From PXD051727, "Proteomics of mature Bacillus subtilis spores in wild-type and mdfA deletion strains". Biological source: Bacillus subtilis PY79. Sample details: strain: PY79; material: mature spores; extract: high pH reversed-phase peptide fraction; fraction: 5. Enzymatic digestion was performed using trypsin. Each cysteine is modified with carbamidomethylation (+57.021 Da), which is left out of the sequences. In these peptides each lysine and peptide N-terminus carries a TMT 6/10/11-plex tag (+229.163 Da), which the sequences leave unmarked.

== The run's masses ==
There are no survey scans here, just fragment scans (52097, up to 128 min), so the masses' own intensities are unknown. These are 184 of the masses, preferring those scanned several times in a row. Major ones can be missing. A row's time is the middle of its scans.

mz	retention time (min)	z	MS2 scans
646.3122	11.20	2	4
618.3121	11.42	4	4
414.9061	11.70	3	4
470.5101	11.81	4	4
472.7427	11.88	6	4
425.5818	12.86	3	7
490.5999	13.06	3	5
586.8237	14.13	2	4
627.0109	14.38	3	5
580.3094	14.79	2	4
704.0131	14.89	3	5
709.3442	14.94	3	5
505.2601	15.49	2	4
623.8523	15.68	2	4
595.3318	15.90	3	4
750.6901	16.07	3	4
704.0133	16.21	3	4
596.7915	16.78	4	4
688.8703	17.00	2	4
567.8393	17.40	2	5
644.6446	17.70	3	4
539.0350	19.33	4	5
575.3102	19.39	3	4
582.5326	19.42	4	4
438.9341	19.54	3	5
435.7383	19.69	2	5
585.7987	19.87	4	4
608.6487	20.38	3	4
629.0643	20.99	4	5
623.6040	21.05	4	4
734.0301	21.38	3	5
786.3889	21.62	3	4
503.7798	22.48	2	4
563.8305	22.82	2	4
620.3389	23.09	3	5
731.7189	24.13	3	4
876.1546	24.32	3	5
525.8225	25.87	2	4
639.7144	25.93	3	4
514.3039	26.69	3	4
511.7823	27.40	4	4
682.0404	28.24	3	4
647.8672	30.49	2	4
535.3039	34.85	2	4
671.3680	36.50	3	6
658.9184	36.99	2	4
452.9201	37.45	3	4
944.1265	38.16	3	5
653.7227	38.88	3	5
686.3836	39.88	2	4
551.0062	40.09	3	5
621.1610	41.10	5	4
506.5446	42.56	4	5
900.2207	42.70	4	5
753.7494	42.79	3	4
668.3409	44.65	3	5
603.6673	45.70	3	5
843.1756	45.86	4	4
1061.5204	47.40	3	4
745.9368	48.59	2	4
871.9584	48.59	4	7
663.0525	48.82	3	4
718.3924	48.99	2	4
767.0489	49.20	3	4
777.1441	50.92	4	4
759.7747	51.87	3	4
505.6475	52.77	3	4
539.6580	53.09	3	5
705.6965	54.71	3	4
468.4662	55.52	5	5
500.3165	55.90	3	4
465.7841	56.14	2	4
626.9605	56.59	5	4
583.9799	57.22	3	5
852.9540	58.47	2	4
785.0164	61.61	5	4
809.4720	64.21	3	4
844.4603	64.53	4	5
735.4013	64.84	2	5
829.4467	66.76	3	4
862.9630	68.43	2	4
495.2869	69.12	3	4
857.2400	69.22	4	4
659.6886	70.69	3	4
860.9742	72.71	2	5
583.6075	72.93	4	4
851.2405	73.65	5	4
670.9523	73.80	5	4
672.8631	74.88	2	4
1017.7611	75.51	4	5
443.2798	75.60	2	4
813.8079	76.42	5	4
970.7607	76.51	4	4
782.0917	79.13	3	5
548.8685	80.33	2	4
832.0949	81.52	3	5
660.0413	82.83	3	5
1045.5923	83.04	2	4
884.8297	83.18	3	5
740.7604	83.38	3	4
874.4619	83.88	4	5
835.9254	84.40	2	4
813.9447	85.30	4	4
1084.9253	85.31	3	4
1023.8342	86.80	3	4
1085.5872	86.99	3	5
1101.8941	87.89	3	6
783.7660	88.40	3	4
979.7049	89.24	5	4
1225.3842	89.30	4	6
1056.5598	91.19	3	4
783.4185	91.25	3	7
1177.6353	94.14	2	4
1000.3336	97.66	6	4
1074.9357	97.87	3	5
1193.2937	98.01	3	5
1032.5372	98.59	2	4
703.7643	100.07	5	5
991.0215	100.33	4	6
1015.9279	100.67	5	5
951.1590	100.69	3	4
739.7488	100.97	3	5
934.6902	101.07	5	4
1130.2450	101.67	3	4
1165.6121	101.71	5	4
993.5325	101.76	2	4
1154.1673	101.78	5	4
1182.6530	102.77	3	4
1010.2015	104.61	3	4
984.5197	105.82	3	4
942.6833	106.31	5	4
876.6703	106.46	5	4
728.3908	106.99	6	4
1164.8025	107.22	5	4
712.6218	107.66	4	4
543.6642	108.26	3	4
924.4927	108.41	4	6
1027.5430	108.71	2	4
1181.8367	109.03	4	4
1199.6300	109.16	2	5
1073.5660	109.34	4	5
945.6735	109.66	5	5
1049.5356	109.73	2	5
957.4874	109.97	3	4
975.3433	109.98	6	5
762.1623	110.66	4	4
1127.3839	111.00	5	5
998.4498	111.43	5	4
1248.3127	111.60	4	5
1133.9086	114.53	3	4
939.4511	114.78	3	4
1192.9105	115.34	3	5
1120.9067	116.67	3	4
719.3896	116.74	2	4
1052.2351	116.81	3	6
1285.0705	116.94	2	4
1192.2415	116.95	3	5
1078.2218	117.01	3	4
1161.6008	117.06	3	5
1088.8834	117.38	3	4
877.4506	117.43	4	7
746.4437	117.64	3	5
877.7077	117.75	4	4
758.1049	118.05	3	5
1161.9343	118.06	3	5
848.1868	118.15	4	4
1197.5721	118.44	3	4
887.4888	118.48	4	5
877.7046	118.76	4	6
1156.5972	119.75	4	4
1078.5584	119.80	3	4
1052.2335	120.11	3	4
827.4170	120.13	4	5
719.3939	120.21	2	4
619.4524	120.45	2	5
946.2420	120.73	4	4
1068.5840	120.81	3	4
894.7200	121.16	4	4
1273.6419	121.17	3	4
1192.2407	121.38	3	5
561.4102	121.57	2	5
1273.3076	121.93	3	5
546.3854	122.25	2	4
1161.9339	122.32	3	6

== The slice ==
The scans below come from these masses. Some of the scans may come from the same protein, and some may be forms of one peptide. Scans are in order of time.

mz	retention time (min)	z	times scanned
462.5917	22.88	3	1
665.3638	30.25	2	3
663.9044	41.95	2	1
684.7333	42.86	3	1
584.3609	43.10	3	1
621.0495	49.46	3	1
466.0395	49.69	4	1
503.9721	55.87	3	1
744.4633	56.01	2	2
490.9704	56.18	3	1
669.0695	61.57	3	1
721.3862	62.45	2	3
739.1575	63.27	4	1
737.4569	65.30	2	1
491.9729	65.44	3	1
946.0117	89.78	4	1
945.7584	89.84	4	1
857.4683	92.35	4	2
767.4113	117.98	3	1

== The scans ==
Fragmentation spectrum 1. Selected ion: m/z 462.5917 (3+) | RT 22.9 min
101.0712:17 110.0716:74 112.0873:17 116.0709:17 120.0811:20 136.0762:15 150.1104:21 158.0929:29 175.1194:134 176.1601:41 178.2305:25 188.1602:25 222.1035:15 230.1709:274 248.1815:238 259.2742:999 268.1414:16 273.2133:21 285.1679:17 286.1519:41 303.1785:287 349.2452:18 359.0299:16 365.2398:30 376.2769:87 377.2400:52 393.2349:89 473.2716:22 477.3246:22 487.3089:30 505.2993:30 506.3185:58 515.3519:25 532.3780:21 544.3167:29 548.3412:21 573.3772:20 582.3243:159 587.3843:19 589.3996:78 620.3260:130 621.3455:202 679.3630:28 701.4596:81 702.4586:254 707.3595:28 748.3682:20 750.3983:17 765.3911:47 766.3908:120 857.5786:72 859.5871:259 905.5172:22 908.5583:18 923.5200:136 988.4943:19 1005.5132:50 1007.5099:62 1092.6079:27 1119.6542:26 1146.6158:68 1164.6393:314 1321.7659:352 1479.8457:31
Plausible peptides:
1. FQDSM(+15.99)KR (strong, 90%)
Protein: Argininosuccinate lyase (argH, O34858)
Matched peaks:
intact tag	230.1709
y1	175.1194
b3	620.3260
b1	377.2400
b2	505.2993
y1-NH3	158.0929
a4	679.3630
b4	707.3595
y2-NH3	515.3519
y2	532.3780
Imm-F	120.0811
a1	349.2452
Imm-R-NH3	112.0873
Imm-Q	101.0712

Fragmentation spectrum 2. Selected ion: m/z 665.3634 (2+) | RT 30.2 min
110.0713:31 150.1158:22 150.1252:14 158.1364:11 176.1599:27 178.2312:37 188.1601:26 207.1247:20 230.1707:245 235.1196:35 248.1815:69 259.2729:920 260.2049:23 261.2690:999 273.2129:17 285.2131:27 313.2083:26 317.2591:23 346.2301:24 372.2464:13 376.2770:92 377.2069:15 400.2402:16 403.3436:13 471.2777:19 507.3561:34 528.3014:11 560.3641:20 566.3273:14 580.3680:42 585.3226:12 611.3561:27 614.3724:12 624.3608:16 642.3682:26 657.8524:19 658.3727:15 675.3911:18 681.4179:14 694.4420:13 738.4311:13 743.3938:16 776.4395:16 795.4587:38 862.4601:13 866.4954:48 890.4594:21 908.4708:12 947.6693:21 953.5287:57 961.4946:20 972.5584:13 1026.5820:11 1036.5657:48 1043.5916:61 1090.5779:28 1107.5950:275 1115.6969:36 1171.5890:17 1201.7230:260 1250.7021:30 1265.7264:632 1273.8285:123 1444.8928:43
Plausible peptides:
1. M(+15.99)SAGGTGFK (strong, 90%)
Protein: Argininosuccinate lyase (argH, O34858)
Matched peaks:
intact tag	230.1707
y1	376.2770
y8	953.5287
y7	866.4954
y3	580.3680
y6	795.4587
b8-CH4SO	890.4594
b3-CH4SO	471.2777
b7-CH4SO	743.3938
b2-CH4SO	400.2402
b1	377.2069
y4	681.4179
y5	738.4311
b5-CH4SO	585.3226
b4-CH4SO	528.3014

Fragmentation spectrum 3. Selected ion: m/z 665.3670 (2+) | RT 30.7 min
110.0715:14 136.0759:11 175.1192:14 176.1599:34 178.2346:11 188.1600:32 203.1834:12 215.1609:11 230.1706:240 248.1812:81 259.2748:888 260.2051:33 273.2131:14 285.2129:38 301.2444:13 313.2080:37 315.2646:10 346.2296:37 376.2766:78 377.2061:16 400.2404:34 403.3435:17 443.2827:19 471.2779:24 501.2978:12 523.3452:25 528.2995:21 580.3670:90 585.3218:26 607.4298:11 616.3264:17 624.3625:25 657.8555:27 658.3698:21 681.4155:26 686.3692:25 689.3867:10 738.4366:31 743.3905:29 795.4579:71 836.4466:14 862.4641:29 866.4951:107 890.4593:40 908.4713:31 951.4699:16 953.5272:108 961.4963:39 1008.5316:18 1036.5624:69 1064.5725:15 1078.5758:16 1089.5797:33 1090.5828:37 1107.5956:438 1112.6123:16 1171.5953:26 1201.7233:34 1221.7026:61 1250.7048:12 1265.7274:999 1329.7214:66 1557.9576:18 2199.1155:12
Same precursor as scan 2. Recurring here: that scan's b1, y1, y3, y4, y5, y6, y7 and y8.
Plausible peptides:
1. M(+15.99)SAGGTGFK (strong, 90%)
Protein: Argininosuccinate lyase (argH, O34858)
Matched peaks:
intact tag	230.1706
y8	953.5272
y7	866.4951
y3	580.3670
y1	376.2766
y6	795.4579
parent	1329.7214
b8-CH4SO	890.4593
b2-CH4SO	400.2404
y5	738.4366
b7-CH4SO	743.3905
y4	681.4155
b5-CH4SO	585.3218
b6-CH4SO	686.3692
y2	523.3452
b3-CH4SO	471.2779
b4-CH4SO	528.2995
b1	377.2061

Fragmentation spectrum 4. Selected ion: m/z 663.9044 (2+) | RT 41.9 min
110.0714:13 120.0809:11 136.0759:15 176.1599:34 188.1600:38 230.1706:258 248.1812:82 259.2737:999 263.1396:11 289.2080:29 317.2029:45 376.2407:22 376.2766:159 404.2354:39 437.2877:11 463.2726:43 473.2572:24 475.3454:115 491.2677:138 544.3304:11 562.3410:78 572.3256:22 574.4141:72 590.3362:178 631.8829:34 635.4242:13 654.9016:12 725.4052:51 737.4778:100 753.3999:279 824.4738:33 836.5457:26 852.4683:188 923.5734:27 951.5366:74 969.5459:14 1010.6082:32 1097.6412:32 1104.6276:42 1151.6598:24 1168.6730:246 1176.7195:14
Plausible peptides:
1. SSSVYVVK (very strong, 99%)
Protein: Succinate--CoA ligase [ADP-forming] subunit beta (sucC, P80886)
Matched peaks:
b5	753.3999
intact tag	230.1706
b6	852.4683
b4	590.3362
y1	376.2766
b3	491.2677
y2	475.3454
y4	737.4778
a4	562.3410
b7	951.5366
y3	574.4141
a5	725.4052
b1	317.2029
a3	463.2726
b2	404.2354
a6	824.4738
y7	1010.6082
a1	289.2080
y6	923.5734
y5	836.5457
b3-H2O	473.2572
b4-H2O	572.3256
a2	376.2407
Imm-Y	136.0759
parent-H2O^2	654.9016
int(VY)	263.1396

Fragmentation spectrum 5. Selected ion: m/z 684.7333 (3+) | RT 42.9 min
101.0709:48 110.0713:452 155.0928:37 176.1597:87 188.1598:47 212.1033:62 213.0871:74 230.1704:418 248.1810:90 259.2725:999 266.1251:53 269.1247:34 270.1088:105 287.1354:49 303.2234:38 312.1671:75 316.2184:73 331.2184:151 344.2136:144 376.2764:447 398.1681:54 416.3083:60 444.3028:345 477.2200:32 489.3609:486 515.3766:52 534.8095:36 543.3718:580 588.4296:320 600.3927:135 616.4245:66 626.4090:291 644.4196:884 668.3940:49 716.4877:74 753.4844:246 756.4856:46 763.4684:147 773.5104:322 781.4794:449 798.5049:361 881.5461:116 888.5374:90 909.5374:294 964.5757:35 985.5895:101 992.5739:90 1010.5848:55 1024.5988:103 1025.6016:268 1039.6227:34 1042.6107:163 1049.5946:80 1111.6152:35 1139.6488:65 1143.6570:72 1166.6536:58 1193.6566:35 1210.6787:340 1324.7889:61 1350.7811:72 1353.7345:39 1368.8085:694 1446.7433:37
Plausible peptides:
1. TLVTHQTGPDGQVIK (very strong, 99%)
Protein: Succinate--CoA ligase [ADP-forming] subunit beta (sucC, P80886)
Matched peaks:
b4	644.4196
b3	543.3718
y2	489.3609
Imm-H	110.0713
b5	781.4794
y1	376.2764
intact tag	230.1704
b2	444.3028
y5	773.5104
y3	588.4296
b6	909.5374
b4-H2O	626.4090
a5	753.4844
y8	1042.6107
b1	331.2184
b5-H2O	763.4684
a6	881.5461
int(GPD)	270.1088
y8-H2O	1024.5988
y7	985.5895
b7-H2O	992.5739
y6	888.5374
b8-H2O	1049.5946
y4	716.4877
int(PD)	213.0871
y9	1143.6570
a4	616.4245
a2	416.3083
b7	1010.5848
int(PDGQ)	398.1681
int(HQ)	266.1251
a3	515.3766
int(QTG)	287.1354
Imm-Q	101.0709
y5-NH3	756.4856
a1	303.2234
int(QTG-H2O)	269.1247

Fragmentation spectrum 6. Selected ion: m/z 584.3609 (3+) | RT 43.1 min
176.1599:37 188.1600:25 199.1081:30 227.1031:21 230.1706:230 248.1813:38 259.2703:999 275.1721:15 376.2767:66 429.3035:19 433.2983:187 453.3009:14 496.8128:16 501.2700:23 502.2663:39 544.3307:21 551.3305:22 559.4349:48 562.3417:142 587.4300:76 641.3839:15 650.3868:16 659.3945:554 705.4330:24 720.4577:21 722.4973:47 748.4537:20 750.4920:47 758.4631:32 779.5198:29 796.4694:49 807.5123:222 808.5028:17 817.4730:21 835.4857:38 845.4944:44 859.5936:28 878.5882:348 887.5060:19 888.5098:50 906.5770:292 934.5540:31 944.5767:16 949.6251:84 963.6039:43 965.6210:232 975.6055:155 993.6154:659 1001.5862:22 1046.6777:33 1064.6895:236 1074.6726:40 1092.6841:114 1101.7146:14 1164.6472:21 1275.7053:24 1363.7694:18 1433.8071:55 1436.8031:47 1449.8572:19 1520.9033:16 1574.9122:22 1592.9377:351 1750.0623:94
Plausible peptides:
1. KYGVSVPEGK (very strong, 99%)
Protein: Succinate--CoA ligase [ADP-forming] subunit beta (sucC, P80886)
Matched peaks:
b5	993.6154
y4	659.3945
a4	878.5882
b4	906.5770
a6	1064.6895
a5	965.6210
intact tag	230.1706
b3	807.5123
y2	433.2983
b5-H2O	975.6055
y3	562.3417
b6	1092.6841
b1	587.4300
y1	376.2767
a1	559.4349
b2	750.4920
a2	722.4973
y6	845.4944
b6-H2O	1074.6726
y5	758.4631
int(PE-CO)	199.1081
a3	779.5198
y8	1001.5862
int(PE)	227.1031
y9	1164.6472
y3-H2O	544.3307
y4-H2O	641.3839

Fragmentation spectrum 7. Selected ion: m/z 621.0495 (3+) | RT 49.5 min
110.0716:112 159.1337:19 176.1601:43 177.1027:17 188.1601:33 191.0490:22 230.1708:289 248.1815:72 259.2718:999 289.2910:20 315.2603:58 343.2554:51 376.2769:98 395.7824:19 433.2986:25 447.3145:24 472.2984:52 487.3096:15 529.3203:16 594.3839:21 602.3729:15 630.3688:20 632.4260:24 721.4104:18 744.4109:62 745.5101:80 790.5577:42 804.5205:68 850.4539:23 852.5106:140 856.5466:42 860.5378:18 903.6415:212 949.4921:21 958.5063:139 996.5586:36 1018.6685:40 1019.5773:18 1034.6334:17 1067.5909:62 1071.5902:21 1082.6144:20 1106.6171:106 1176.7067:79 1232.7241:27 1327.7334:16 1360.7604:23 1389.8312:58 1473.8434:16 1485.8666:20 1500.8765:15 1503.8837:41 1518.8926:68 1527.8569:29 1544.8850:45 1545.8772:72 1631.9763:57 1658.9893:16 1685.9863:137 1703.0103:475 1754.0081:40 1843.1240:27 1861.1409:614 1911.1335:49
Plausible peptides:
1. LEGTNVDLGKK (very strong, 99%)
Protein: Succinate--CoA ligase [ADP-forming] subunit beta (sucC, P80886)
Matched peaks:
parent	1861.1409
intact tag	230.1708
y4	903.6415
b7	958.5063
y1	376.2769
y10	1518.8926
b5	744.4109
a1	315.2603
b2	472.2984
b1	343.2554
y3	790.5577
y5	1018.6685
b8	1071.5902
b10	1485.8666
b4	630.3688
y3^2	395.7824
b3	529.3203
y10-H2O	1500.8765
a4	602.3729

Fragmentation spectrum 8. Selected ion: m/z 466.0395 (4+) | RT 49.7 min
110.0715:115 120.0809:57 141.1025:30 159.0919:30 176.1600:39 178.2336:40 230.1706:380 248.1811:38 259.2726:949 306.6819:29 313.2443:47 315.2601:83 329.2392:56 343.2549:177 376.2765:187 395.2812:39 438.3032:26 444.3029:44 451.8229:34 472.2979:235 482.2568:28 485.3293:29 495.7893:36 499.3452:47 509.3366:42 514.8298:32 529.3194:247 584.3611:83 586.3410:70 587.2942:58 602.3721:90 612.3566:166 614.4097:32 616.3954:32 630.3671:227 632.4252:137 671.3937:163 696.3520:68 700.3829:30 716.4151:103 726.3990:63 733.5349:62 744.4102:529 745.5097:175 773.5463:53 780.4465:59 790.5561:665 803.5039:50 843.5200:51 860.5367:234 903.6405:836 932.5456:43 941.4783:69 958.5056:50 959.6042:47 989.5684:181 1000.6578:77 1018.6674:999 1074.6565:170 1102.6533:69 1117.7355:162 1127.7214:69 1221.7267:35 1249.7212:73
Same neutral mass as scan 7, at another charge and at about the same time. The peaks in common include scan 7's b3, b4, b5, b7, y1, y3, y4 and y5.
Plausible peptides:
1. LEGTNVDLGKK (very strong, 99%)
Protein: Succinate--CoA ligase [ADP-forming] subunit beta (sucC, P80886)
Matched peaks:
y5	1018.6674
y4	903.6405
y3	790.5561
b5	744.4102
intact tag	230.1706
b3	529.3194
b2	472.2979
b4	630.3671
y1	376.2765
b1	343.2549
b4-H2O	612.3566
y6	1117.7355
a5	716.4151
a4	602.3721
a1	315.2601
y5-H2O	1000.6578
b7-NH3	941.4783
b5-H2O	726.3990
y2	733.5349
b7	958.5056
a2	444.3029
y7^2	616.3954

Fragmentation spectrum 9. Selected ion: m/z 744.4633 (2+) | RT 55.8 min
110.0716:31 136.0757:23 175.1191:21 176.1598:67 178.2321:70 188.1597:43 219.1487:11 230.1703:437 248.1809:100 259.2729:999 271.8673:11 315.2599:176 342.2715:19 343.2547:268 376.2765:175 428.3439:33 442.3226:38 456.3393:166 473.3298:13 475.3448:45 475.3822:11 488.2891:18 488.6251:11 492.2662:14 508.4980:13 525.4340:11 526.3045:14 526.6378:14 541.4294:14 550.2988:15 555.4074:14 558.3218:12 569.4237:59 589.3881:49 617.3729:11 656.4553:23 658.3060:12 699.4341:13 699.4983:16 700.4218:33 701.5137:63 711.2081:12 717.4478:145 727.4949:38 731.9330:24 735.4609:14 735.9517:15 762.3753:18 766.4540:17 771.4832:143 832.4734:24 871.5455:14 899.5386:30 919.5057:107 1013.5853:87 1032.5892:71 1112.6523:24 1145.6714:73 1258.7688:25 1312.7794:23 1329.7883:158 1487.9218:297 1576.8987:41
Plausible peptides:
1. IILSDQNVK (very strong, 99%)
Protein: Succinate--CoA ligase [ADP-forming] subunit beta (sucC, P80886)
Matched peaks:
intact tag	230.1703
parent	1487.9218
b1	343.2547
a1	315.2599
y1	376.2765
b2	456.3393
y4	717.4478
b5	771.4832
y6	919.5057
b7	1013.5853
y8	1145.6714
y7	1032.5892
b3	569.4237
y3	589.3881
y2	475.3448
a2	428.3439
y4-NH3	700.4218
b6	899.5386
b8	1112.6523
y5	832.4734
b4	656.4553
parent-NH3^2	735.9517
a6	871.5455
a3	541.4294
parent-H2O^2	735.4609
y4-H2O	699.4341

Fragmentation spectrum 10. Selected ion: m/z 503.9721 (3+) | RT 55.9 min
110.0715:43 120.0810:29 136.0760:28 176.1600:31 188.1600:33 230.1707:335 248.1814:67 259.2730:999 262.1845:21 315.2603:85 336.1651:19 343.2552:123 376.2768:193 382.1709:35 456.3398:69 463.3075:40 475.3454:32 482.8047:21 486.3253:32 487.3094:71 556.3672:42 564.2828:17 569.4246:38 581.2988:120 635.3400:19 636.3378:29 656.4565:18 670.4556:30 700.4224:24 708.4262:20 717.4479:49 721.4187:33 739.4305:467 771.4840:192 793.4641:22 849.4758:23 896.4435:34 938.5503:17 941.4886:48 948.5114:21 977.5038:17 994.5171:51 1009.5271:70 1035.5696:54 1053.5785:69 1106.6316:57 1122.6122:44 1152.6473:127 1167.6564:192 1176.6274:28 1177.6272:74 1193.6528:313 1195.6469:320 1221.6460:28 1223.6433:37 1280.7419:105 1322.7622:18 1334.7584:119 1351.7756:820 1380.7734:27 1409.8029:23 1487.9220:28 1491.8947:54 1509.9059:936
Plausible peptides:
1. IILSDQNVK + a sodium ion in place of a proton (+21.982 Da) (site open) (weak, 40%)
Protein: Succinate--CoA ligase [ADP-forming] subunit beta (sucC, P80886), if the peptide is right
Matched peaks:
parent	1509.9059
intact tag	230.1707
y1	376.2768
y8	1167.6564
b1	343.2552
a1	315.2603
b2	456.3398
b7	1035.5696
y4	717.4479
y6	941.4886
b3	569.4246
y2	475.3454
y4-NH3	700.4224
b5	793.4641
b4	656.4565

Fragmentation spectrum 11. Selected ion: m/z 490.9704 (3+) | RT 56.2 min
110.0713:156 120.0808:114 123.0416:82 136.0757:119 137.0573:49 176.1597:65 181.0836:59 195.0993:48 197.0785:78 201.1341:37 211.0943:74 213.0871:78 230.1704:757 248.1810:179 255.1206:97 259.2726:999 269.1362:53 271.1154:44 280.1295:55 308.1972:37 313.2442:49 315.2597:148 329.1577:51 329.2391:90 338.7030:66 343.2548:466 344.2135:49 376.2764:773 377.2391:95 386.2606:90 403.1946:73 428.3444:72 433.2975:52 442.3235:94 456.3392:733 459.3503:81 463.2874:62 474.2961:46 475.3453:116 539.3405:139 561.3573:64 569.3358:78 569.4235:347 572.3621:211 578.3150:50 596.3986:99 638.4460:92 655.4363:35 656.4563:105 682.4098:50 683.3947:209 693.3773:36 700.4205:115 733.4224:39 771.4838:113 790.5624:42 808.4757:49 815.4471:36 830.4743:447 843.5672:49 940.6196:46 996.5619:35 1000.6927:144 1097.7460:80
Compared with scan 9, the neutral mass is about 17.02 Da lighter. The peaks in common include that scan's b1, b2, b3, b4, b5, y1 and y2. Shifted by that mass: scan 9's b7 to 996.5619, y3 to 572.3621, y4 to 700.4205, y5 to 815.4471.
Plausible peptides:
1. IILSDQN(-17.03)VK (weak, 60%)
2. IILSDQ(-17.03)NVK (very weak, 10%)
The peaks do not settle the modification site.
Protein: Succinate--CoA ligase [ADP-forming] subunit beta (sucC, P80886), if the peptide is right
Matched peaks (best match):
y1	376.2764
intact tag	230.1704
b2	456.3392
b1	343.2548
b3	569.4235
y3	572.3621
y4-NH3	683.3947
a1	315.2597
y2	475.3453
y4	700.4205
b5	771.4838
b4	656.4563
b4-H2O	638.4460
a2	428.3444
y4-H2O	682.4098
y5	815.4471
b7	996.5619

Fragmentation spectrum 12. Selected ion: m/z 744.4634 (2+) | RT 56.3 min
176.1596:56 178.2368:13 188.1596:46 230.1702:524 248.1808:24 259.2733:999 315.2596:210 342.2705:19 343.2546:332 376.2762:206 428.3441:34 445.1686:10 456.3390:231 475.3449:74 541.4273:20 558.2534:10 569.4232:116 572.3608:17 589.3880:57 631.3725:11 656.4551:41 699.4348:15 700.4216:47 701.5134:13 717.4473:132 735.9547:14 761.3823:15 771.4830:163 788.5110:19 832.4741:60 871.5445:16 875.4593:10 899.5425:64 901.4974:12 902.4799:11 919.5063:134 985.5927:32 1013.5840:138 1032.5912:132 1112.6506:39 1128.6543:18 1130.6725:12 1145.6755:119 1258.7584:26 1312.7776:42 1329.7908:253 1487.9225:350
Same precursor as scan 9. Recurring here: scan 9's y1, y2, y3, y4, y5, y6, y7 and y8.
Plausible peptides:
1. IILSDQNVK (very strong, 99%)
Protein: Succinate--CoA ligase [ADP-forming] subunit beta (sucC, P80886)
Matched peaks:
intact tag	230.1702
parent	1487.9225
b1	343.2546
b2	456.3390
a1	315.2596
y1	376.2762
b5	771.4830
b7	1013.5840
y6	919.5063
y4	717.4473
y7	1032.5912
y8	1145.6755
b3	569.4232
y2	475.3449
b6	899.5425
y5	832.4741
y3	589.3880
y4-NH3	700.4216
b4	656.4551
b8	1112.6506
a2	428.3441
a7	985.5927
a3	541.4273
y8-NH3	1128.6543
y3-NH3	572.3608
a6	871.5445
y4-H2O	699.4348
parent-NH3^2	735.9547
y6-H2O	901.4974
y6-NH3	902.4799
int(SDQN)	445.1686

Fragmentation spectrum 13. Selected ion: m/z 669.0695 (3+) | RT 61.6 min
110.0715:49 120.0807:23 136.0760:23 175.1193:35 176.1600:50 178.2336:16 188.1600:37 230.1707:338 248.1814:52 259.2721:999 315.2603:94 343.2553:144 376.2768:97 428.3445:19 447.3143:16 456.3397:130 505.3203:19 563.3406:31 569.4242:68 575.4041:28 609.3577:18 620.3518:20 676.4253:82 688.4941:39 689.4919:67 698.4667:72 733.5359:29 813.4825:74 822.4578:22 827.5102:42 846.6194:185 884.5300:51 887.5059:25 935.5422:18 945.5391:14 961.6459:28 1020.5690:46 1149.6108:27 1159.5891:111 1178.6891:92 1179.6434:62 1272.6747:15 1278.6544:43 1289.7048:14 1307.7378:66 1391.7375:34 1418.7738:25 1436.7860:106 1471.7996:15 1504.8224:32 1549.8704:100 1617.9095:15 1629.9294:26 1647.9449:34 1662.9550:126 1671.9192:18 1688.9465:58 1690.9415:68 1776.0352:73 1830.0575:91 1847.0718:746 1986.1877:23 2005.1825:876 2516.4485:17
Plausible peptides:
1. LLIEEGCDIKK (very strong, 99%)
Protein: Succinate--CoA ligase [ADP-forming] subunit beta (sucC, P80886)
Matched peaks:
intact tag	230.1707
y3	846.6194
b1	343.2553
b2	456.3397
y10	1662.9550
b8	1159.5891
y8	1436.7860
y9	1549.8704
y1	376.2768
a1	315.2603
b4	698.4667
b3	569.4242
y7	1307.7378
b6	884.5300
b5	827.5102
y2	733.5359
y4	961.6459
b10	1629.9294
y8-H2O	1418.7738
a2	428.3445
b9	1272.6747

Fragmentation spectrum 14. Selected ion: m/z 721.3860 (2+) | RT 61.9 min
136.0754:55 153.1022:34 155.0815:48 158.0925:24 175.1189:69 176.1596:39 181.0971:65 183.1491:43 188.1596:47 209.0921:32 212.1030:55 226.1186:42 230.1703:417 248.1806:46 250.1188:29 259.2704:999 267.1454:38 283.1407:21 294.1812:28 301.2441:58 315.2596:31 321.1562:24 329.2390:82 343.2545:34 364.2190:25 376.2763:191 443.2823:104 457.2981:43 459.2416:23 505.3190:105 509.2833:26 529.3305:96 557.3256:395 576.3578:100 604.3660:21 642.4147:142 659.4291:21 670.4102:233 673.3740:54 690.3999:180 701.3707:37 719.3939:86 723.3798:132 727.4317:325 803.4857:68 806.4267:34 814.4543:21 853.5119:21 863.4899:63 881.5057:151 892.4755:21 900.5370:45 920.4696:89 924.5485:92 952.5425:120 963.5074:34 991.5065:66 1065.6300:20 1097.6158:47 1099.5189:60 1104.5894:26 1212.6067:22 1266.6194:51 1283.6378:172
Plausible peptides:
1. LNFDSNALYR (strong, 90%)
Protein: Succinate--CoA ligase [ADP-forming] subunit beta (sucC, P80886)
Matched peaks:
intact tag	230.1703
y6	723.3798
b6	920.4696
b4	719.3939
y1	175.1189
b7	991.5065
y9	1099.5189
Imm-Y	136.0754
b2	457.2981
b5	806.4267
a7	963.5074
b1	343.2545
a1	315.2596
b8	1104.5894
y2-NH3	321.1562
y1-NH3	158.0925
b3	604.3660
a6	892.4755

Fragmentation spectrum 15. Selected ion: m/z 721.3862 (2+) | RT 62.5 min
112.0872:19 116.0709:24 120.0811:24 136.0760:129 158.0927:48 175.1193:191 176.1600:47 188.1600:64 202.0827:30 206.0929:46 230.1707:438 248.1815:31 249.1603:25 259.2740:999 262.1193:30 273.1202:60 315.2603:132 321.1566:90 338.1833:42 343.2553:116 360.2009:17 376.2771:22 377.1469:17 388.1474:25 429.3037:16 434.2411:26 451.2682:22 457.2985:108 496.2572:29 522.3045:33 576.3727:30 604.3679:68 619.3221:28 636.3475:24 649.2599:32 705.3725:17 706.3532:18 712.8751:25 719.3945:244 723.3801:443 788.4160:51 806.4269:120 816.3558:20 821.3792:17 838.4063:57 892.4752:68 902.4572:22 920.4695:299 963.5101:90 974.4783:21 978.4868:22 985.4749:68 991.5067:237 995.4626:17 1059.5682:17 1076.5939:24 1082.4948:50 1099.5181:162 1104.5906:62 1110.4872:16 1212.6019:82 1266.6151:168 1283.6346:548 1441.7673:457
Same precursor as scan 14. Recurring here: that scan's b4, b5, b6, b7, b8, y1, y6 and y9.
Plausible peptides:
1. LNFDSNALYR (very strong, 99%)
Protein: Succinate--CoA ligase [ADP-forming] subunit beta (sucC, P80886)
Matched peaks:
parent	1441.7673
y6	723.3801
intact tag	230.1707
b6	920.4695
b4	719.3945
b7	991.5067
y1	175.1193
y9	1099.5181
a1	315.2603
Imm-Y	136.0760
b5	806.4269
b1	343.2553
b2	457.2985
a7	963.5101
y2-NH3	321.1566
y8	985.4749
a6	892.4752
b3	604.3679
b8	1104.5906
int(SNA)	273.1202
y7	838.4063
b5-H2O	788.4160
y9-NH3	1082.4948
y1-NH3	158.0927
y2	338.1833
y4	522.3045
a3	576.3727
int(NF)	262.1193
int(SN)	202.0827
y5-NH3	619.3221
y3-NH3	434.2411
parent-NH3^2	712.8751
int(DSNA)	388.1474
Imm-F	120.0811
y5	636.3475
a8	1076.5939
b6-H2O	902.4572
y3	451.2682
b7-NH3	974.4783
Imm-R-NH3	112.0872
y6-NH3	706.3532
y7-NH3	821.3792
y6-H2O	705.3725
int(NFD)	377.1469
a2	429.3037

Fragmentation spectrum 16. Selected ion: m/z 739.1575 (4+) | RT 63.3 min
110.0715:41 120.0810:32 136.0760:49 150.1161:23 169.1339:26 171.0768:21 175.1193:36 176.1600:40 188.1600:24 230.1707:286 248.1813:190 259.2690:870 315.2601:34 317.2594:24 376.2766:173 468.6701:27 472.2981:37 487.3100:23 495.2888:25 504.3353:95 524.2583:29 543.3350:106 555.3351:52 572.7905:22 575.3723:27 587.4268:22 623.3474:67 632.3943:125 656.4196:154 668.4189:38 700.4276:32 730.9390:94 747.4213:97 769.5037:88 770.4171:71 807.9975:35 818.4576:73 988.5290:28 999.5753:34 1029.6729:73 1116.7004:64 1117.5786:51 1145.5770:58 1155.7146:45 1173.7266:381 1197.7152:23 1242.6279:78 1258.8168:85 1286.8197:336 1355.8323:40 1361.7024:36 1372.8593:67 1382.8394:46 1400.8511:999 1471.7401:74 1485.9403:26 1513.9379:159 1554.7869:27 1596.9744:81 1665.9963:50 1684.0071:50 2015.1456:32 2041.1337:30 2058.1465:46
Plausible peptides:
1. KILSESGLNITSAESM(+15.99)ADGAQK (very strong, 99%)
Protein: Succinate--CoA ligase [ADP-forming] subunit beta (sucC, P80886)
Matched peaks:
b9	1400.8511
b7	1173.7266
b8	1286.8197
intact tag	230.1707
y1	376.2766
b10	1513.9379
y4	632.3943
y5	747.4213
y2	504.3353
a8	1258.8168
b11-H2O	1596.9744
b5	1029.6729
y6	818.4576
a9	1372.8593
b6	1116.7004
b12-H2O	1684.0071
b9-H2O	1382.8394
b7-H2O	1155.7146
b11^2	807.9975
y8-CH4SO	988.5290
y3	575.3723
a10	1485.9403
y2-NH3	487.3100
b1	587.4268

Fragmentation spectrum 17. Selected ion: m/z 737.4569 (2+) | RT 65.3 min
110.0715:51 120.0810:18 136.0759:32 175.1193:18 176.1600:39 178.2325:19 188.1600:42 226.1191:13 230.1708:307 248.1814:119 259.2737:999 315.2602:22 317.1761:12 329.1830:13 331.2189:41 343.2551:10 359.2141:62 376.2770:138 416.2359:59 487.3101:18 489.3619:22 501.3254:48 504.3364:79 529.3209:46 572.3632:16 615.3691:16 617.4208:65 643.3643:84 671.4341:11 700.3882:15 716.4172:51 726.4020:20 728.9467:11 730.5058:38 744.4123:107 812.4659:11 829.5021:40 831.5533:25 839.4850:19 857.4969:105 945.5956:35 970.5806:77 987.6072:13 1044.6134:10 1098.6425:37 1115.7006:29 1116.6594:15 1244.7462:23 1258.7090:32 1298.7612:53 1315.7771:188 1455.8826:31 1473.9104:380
Plausible peptides:
1. EGLNTLLQK (very strong, 99%)
Protein: Argininosuccinate lyase (argH, O34858)
Matched peaks:
parent	1473.9104
intact tag	230.1708
y1	376.2770
b5	744.4123
b6	857.4969
b4	643.3643
y2	504.3364
b7	970.5806
y3	617.4208
b1	359.2141
b2	416.2359
a5	716.4172
a3	501.3254
b3	529.3209
a1	331.2189
a6	829.5021
y4	730.5058
b8	1098.6425
y6	945.5956
y8	1115.7006
y5	831.5533
b5-H2O	726.4020
b6-H2O	839.4850
y2-NH3	487.3101
a4	615.3691
int(LNT)	329.1830
parent-NH3^2	728.9467

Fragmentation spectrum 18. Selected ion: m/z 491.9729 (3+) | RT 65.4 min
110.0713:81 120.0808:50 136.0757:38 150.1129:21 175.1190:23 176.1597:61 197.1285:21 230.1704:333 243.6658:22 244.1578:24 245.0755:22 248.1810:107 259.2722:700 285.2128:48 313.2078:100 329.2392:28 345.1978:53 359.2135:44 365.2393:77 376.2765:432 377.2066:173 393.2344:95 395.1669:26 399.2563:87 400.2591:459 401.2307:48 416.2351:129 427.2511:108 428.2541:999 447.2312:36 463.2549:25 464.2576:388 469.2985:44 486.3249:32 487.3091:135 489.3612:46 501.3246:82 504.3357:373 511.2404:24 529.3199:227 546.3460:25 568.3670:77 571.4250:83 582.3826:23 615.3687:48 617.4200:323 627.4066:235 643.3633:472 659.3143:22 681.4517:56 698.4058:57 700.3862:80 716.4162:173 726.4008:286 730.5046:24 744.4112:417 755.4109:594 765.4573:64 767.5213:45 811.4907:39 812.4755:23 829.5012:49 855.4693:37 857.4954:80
The same neutral mass as scan 17, at another charge and at about the same time. Recurring here: that scan's b3, b4, b5, b6, y1, y2, y3 and y4.
Plausible peptides:
1. EGLNTLLQK (very strong, 99%)
Protein: Argininosuccinate lyase (argH, O34858)
Matched peaks:
b4	643.3633
y1	376.2765
b5	744.4112
y2	504.3357
intact tag	230.1704
y3	617.4200
b5-H2O	726.4008
b3	529.3199
a5	716.4162
y2-NH3	487.3091
b2	416.2351
a3	501.3246
b6	857.4954
a6	829.5012
a4	615.3687
b1	359.2135
y2-H2O	486.3249
y4	730.5046
y2-NH3^2	244.1578

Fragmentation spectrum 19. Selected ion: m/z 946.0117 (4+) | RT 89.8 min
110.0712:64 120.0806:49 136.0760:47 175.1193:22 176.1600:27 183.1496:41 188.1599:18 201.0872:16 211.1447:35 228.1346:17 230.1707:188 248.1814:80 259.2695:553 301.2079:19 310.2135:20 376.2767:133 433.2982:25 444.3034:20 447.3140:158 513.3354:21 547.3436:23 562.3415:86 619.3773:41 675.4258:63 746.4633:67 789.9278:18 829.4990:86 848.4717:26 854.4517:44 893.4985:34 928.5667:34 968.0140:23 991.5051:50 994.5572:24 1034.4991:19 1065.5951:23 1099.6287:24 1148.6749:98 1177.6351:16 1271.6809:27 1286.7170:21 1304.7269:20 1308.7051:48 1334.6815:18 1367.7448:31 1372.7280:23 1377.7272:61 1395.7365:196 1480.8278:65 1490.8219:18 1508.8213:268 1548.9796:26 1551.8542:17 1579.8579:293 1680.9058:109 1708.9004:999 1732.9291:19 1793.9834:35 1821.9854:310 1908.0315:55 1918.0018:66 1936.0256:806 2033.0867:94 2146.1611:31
Plausible peptides:
1. AFVEKDCSIAEINPLVVTGDGNVM(+15.99)ALDAK with an M+1 precursor (strong, 95%)
Protein: Succinate--CoA ligase [ADP-forming] subunit beta (sucC, P80886)
Matched peaks:
b11	1708.9004
b13	1936.0256
b12	1821.9854
b10	1579.8579
b9	1508.8213
b8	1395.7365
intact tag	230.1707
y2	447.3140
y1	376.2767
a11	1680.9058
b6	1148.6749
b14	2033.0867
y3	562.3415
y6-CH4SO	829.4990
y5	746.4633
b13-H2O	1918.0018
a9	1480.8278
y4	675.4258
b8-H2O	1377.7272
a13	1908.0315
Imm-F	120.0806
b7	1308.7051
int(PL-CO)	183.1496
int(PL)	211.1447
a12	1793.9834
y6	893.4985
y7-CH4SO	928.5667
a8	1367.7448
b15	2146.1611
y11-CH4SO	1271.6809
y9-CH4SO	1099.6287
y12-CH4SO	1372.7280
b3	547.3436
int(PLV)	310.2135
b1	301.2079
b9-H2O	1490.8219
int(IN)	228.1346
a10	1551.8542
int(AE)	201.0872

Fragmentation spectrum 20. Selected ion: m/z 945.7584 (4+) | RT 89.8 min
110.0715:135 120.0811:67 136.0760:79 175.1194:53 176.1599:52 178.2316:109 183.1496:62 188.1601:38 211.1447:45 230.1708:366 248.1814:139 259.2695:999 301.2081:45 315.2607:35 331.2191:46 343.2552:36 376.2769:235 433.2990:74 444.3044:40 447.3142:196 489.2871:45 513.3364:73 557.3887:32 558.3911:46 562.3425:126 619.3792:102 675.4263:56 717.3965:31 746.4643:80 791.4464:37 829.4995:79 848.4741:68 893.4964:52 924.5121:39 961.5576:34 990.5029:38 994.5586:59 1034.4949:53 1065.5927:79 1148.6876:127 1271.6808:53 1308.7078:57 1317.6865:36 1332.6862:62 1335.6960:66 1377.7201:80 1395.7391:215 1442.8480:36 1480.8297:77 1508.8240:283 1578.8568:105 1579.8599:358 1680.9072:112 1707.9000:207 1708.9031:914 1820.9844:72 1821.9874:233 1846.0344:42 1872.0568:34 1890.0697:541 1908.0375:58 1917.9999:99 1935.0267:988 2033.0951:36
Plausible peptides:
1. AFVEKDCSIAEINPLVVTGDGNVM(+15.99)ALDAK (very strong, 99%)
Protein: Succinate--CoA ligase [ADP-forming] subunit beta (sucC, P80886)
Matched peaks:
b11	1708.9031
intact tag	230.1708
b10	1579.8599
b9	1508.8240
y1	376.2769
b12	1821.9874
b8	1395.7391
y2	447.3142
y3	562.3425
a11	1680.9072
b8-H2O	1377.7201
y5	746.4643
y6-CH4SO	829.4995
a9	1480.8297
Imm-F	120.0811
b7	1308.7078
y4	675.4263
y11-CH4SO	1271.6808
y6	893.4964
b1	301.2081
b14	2033.0951

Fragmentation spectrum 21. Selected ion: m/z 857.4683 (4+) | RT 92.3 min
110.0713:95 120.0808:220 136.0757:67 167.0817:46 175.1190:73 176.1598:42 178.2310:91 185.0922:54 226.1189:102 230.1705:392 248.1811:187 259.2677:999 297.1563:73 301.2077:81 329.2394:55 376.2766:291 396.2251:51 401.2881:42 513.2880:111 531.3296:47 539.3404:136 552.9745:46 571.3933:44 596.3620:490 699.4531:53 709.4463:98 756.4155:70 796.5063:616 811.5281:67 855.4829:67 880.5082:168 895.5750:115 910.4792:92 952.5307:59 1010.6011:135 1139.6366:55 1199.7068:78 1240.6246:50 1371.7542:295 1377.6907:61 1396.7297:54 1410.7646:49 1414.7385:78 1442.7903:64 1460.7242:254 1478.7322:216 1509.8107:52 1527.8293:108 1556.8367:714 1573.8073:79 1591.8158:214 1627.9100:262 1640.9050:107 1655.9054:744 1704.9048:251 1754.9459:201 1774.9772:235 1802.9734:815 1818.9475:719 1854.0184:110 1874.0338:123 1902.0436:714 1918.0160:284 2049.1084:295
Plausible peptides:
1. VYTYVM(+15.99)HTHTLLNVVAAEEDVPQAVLIR (strong, 90%)
Protein: Putative 3-methyladenine DNA glycosylase (yxlJ, P94378)
Matched peaks:
b13	1818.9475
y7	796.5063
intact tag	230.1705
b14	1918.0160
b10-H2O	1460.7242
b12	1704.9048
b10	1478.7322
b11	1591.8158
b13-CH4SO	1754.9459
y9	1010.6011
y8	895.5750
b14-CH4SO	1854.0184
b11-CH4SO	1527.8293
b12-CH4SO	1640.9050
Imm-H	110.0713
b11-H2O	1573.8073
b10-CH4SO	1414.7385
int(PQA)	297.1563
y1	175.1190
b4	756.4155
Imm-Y	136.0757
b5	855.4829
b9	1377.6907
y10	1139.6366
b1	329.2394
y6	699.4531
int(VPQA)	396.2251
b8	1240.6246
y13	1410.7646
y5	571.3933
y3	401.2881
Likely co-fragmented peptide: APDSEIKGDANVFVFPSLEAGNIGYK (4+), giving y1 376.2766, b3 513.2880, y2 539.3404, y3 596.3620, y4 709.4463, y6 880.5082, b7 1199.7068, b9 1371.7542, b10 1442.7903, b11 1556.8367, b12 1655.9054, b13 1802.9734, b14 1902.0436, b15 2049.1084

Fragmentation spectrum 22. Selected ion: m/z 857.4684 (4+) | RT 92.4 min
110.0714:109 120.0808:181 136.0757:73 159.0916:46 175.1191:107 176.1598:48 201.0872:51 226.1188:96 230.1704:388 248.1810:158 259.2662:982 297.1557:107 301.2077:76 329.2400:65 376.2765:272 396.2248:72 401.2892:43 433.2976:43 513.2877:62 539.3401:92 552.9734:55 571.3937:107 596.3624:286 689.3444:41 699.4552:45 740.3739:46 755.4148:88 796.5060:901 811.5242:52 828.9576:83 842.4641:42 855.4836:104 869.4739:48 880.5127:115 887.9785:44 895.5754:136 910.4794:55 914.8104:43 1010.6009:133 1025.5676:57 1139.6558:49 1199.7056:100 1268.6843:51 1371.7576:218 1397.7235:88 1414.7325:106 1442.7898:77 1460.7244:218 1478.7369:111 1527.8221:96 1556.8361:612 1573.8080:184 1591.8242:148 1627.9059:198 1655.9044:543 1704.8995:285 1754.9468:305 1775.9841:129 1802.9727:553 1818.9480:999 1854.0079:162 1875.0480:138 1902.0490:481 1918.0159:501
The same precursor as scan 21 and at about the same time. The peaks in common include that scan's y1, y3, y5, y6, y7, y8, y9 and y10.
Plausible peptides:
1. VYTYVM(+15.99)HTHTLLNVVAAEEDVPQAVLIR (strong, 90%)
Protein: Putative 3-methyladenine DNA glycosylase (yxlJ, P94378)
Matched peaks:
b13	1818.9480
y7	796.5060
b14	1918.0159
intact tag	230.1704
b13-CH4SO	1754.9468
b12	1704.8995
b10-H2O	1460.7244
b11-H2O	1573.8080
b14-CH4SO	1854.0079
b11	1591.8242
y8	895.5754
y9	1010.6009
b10	1478.7369
Imm-H	110.0714
y1	175.1191
y5	571.3937
int(PQA)	297.1557
b10-CH4SO	1414.7325
b5	855.4836
b11-CH4SO	1527.8221
y14^2	755.4148
Imm-Y	136.0757
int(VPQA)	396.2248
b1	329.2400
y11	1268.6843
y10	1139.6558
y6	699.4552
y3	401.2892
b9^2	689.3444
Likely co-fragmented peptide: APDSEIKGDANVFVFPSLEAGNIGYK (4+), giving y1 376.2765, b3 513.2877, y2 539.3401, y3 596.3624, y6 880.5127, b7 1199.7056, b9 1371.7576, b10 1442.7898, b11 1556.8361, b12 1655.9044, b13 1802.9727, b14 1902.0490

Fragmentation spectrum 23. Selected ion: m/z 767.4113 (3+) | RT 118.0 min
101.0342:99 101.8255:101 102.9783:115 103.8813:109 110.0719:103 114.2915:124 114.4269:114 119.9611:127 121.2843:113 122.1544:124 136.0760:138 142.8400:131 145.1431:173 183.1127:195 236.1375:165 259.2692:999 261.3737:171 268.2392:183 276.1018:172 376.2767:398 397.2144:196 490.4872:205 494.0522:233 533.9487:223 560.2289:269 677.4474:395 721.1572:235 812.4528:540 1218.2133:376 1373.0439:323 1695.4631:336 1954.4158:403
Plausible peptides: none found

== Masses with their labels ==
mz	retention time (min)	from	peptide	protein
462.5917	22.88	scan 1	FQDSM(+15.99)KR	argH
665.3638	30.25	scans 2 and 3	M(+15.99)SAGGTGFK	argH
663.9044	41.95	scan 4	SSSVYVVK	sucC
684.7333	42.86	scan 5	TLVTHQTGPDGQVIK	sucC
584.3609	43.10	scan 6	KYGVSVPEGK	sucC
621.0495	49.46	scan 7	LEGTNVDLGKK	sucC
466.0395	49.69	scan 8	LEGTNVDLGKK	sucC
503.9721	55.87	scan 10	IILSDQNVK with a sodium ion in place of a proton (+21.982 Da); the site is not settled (only a guess)	sucC, if the peptide is right
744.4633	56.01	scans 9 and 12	IILSDQNVK	sucC
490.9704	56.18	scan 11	IILSDQN(-17.03)VK (uncertain)	sucC, if the peptide is right
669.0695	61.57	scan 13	LLIEEGCDIKK	sucC
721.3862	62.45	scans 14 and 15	LNFDSNALYR	sucC
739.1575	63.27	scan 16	KILSESGLNITSAESM(+15.99)ADGAQK	sucC
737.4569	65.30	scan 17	EGLNTLLQK	argH
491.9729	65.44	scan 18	EGLNTLLQK	argH
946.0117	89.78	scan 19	AFVEKDCSIAEINPLVVTGDGNVM(+15.99)ALDAK with an M+1 precursor	sucC
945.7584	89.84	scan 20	AFVEKDCSIAEINPLVVTGDGNVM(+15.99)ALDAK	sucC
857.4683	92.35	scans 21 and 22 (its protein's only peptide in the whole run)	VYTYVM(+15.99)HTHTLLNVVAAEEDVPQAVLIR	yxlJ (rests on one peptide)
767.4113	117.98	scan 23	unlabelled	-

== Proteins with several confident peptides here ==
- Scans 1, 2, 3, 17 and 18: 3 peptides of Argininosuccinate lyase (argH, O34858). These scans cover residues 61-69, 183-189 and 435-443 of its 461 residues.
- Scans 4, 5, 6, 7, 8, 9, 12, 13, 14, 15, 16, 19 and 20: 9 peptides of Succinate--CoA ligase [ADP-forming] subunit beta (sucC, P80886). These scans cover residues 14-23, 39-46, 80-94, 96-106, 187-225, 304-312 and 349-380 of its 385 residues. Scans 10 and 11 may belong here too.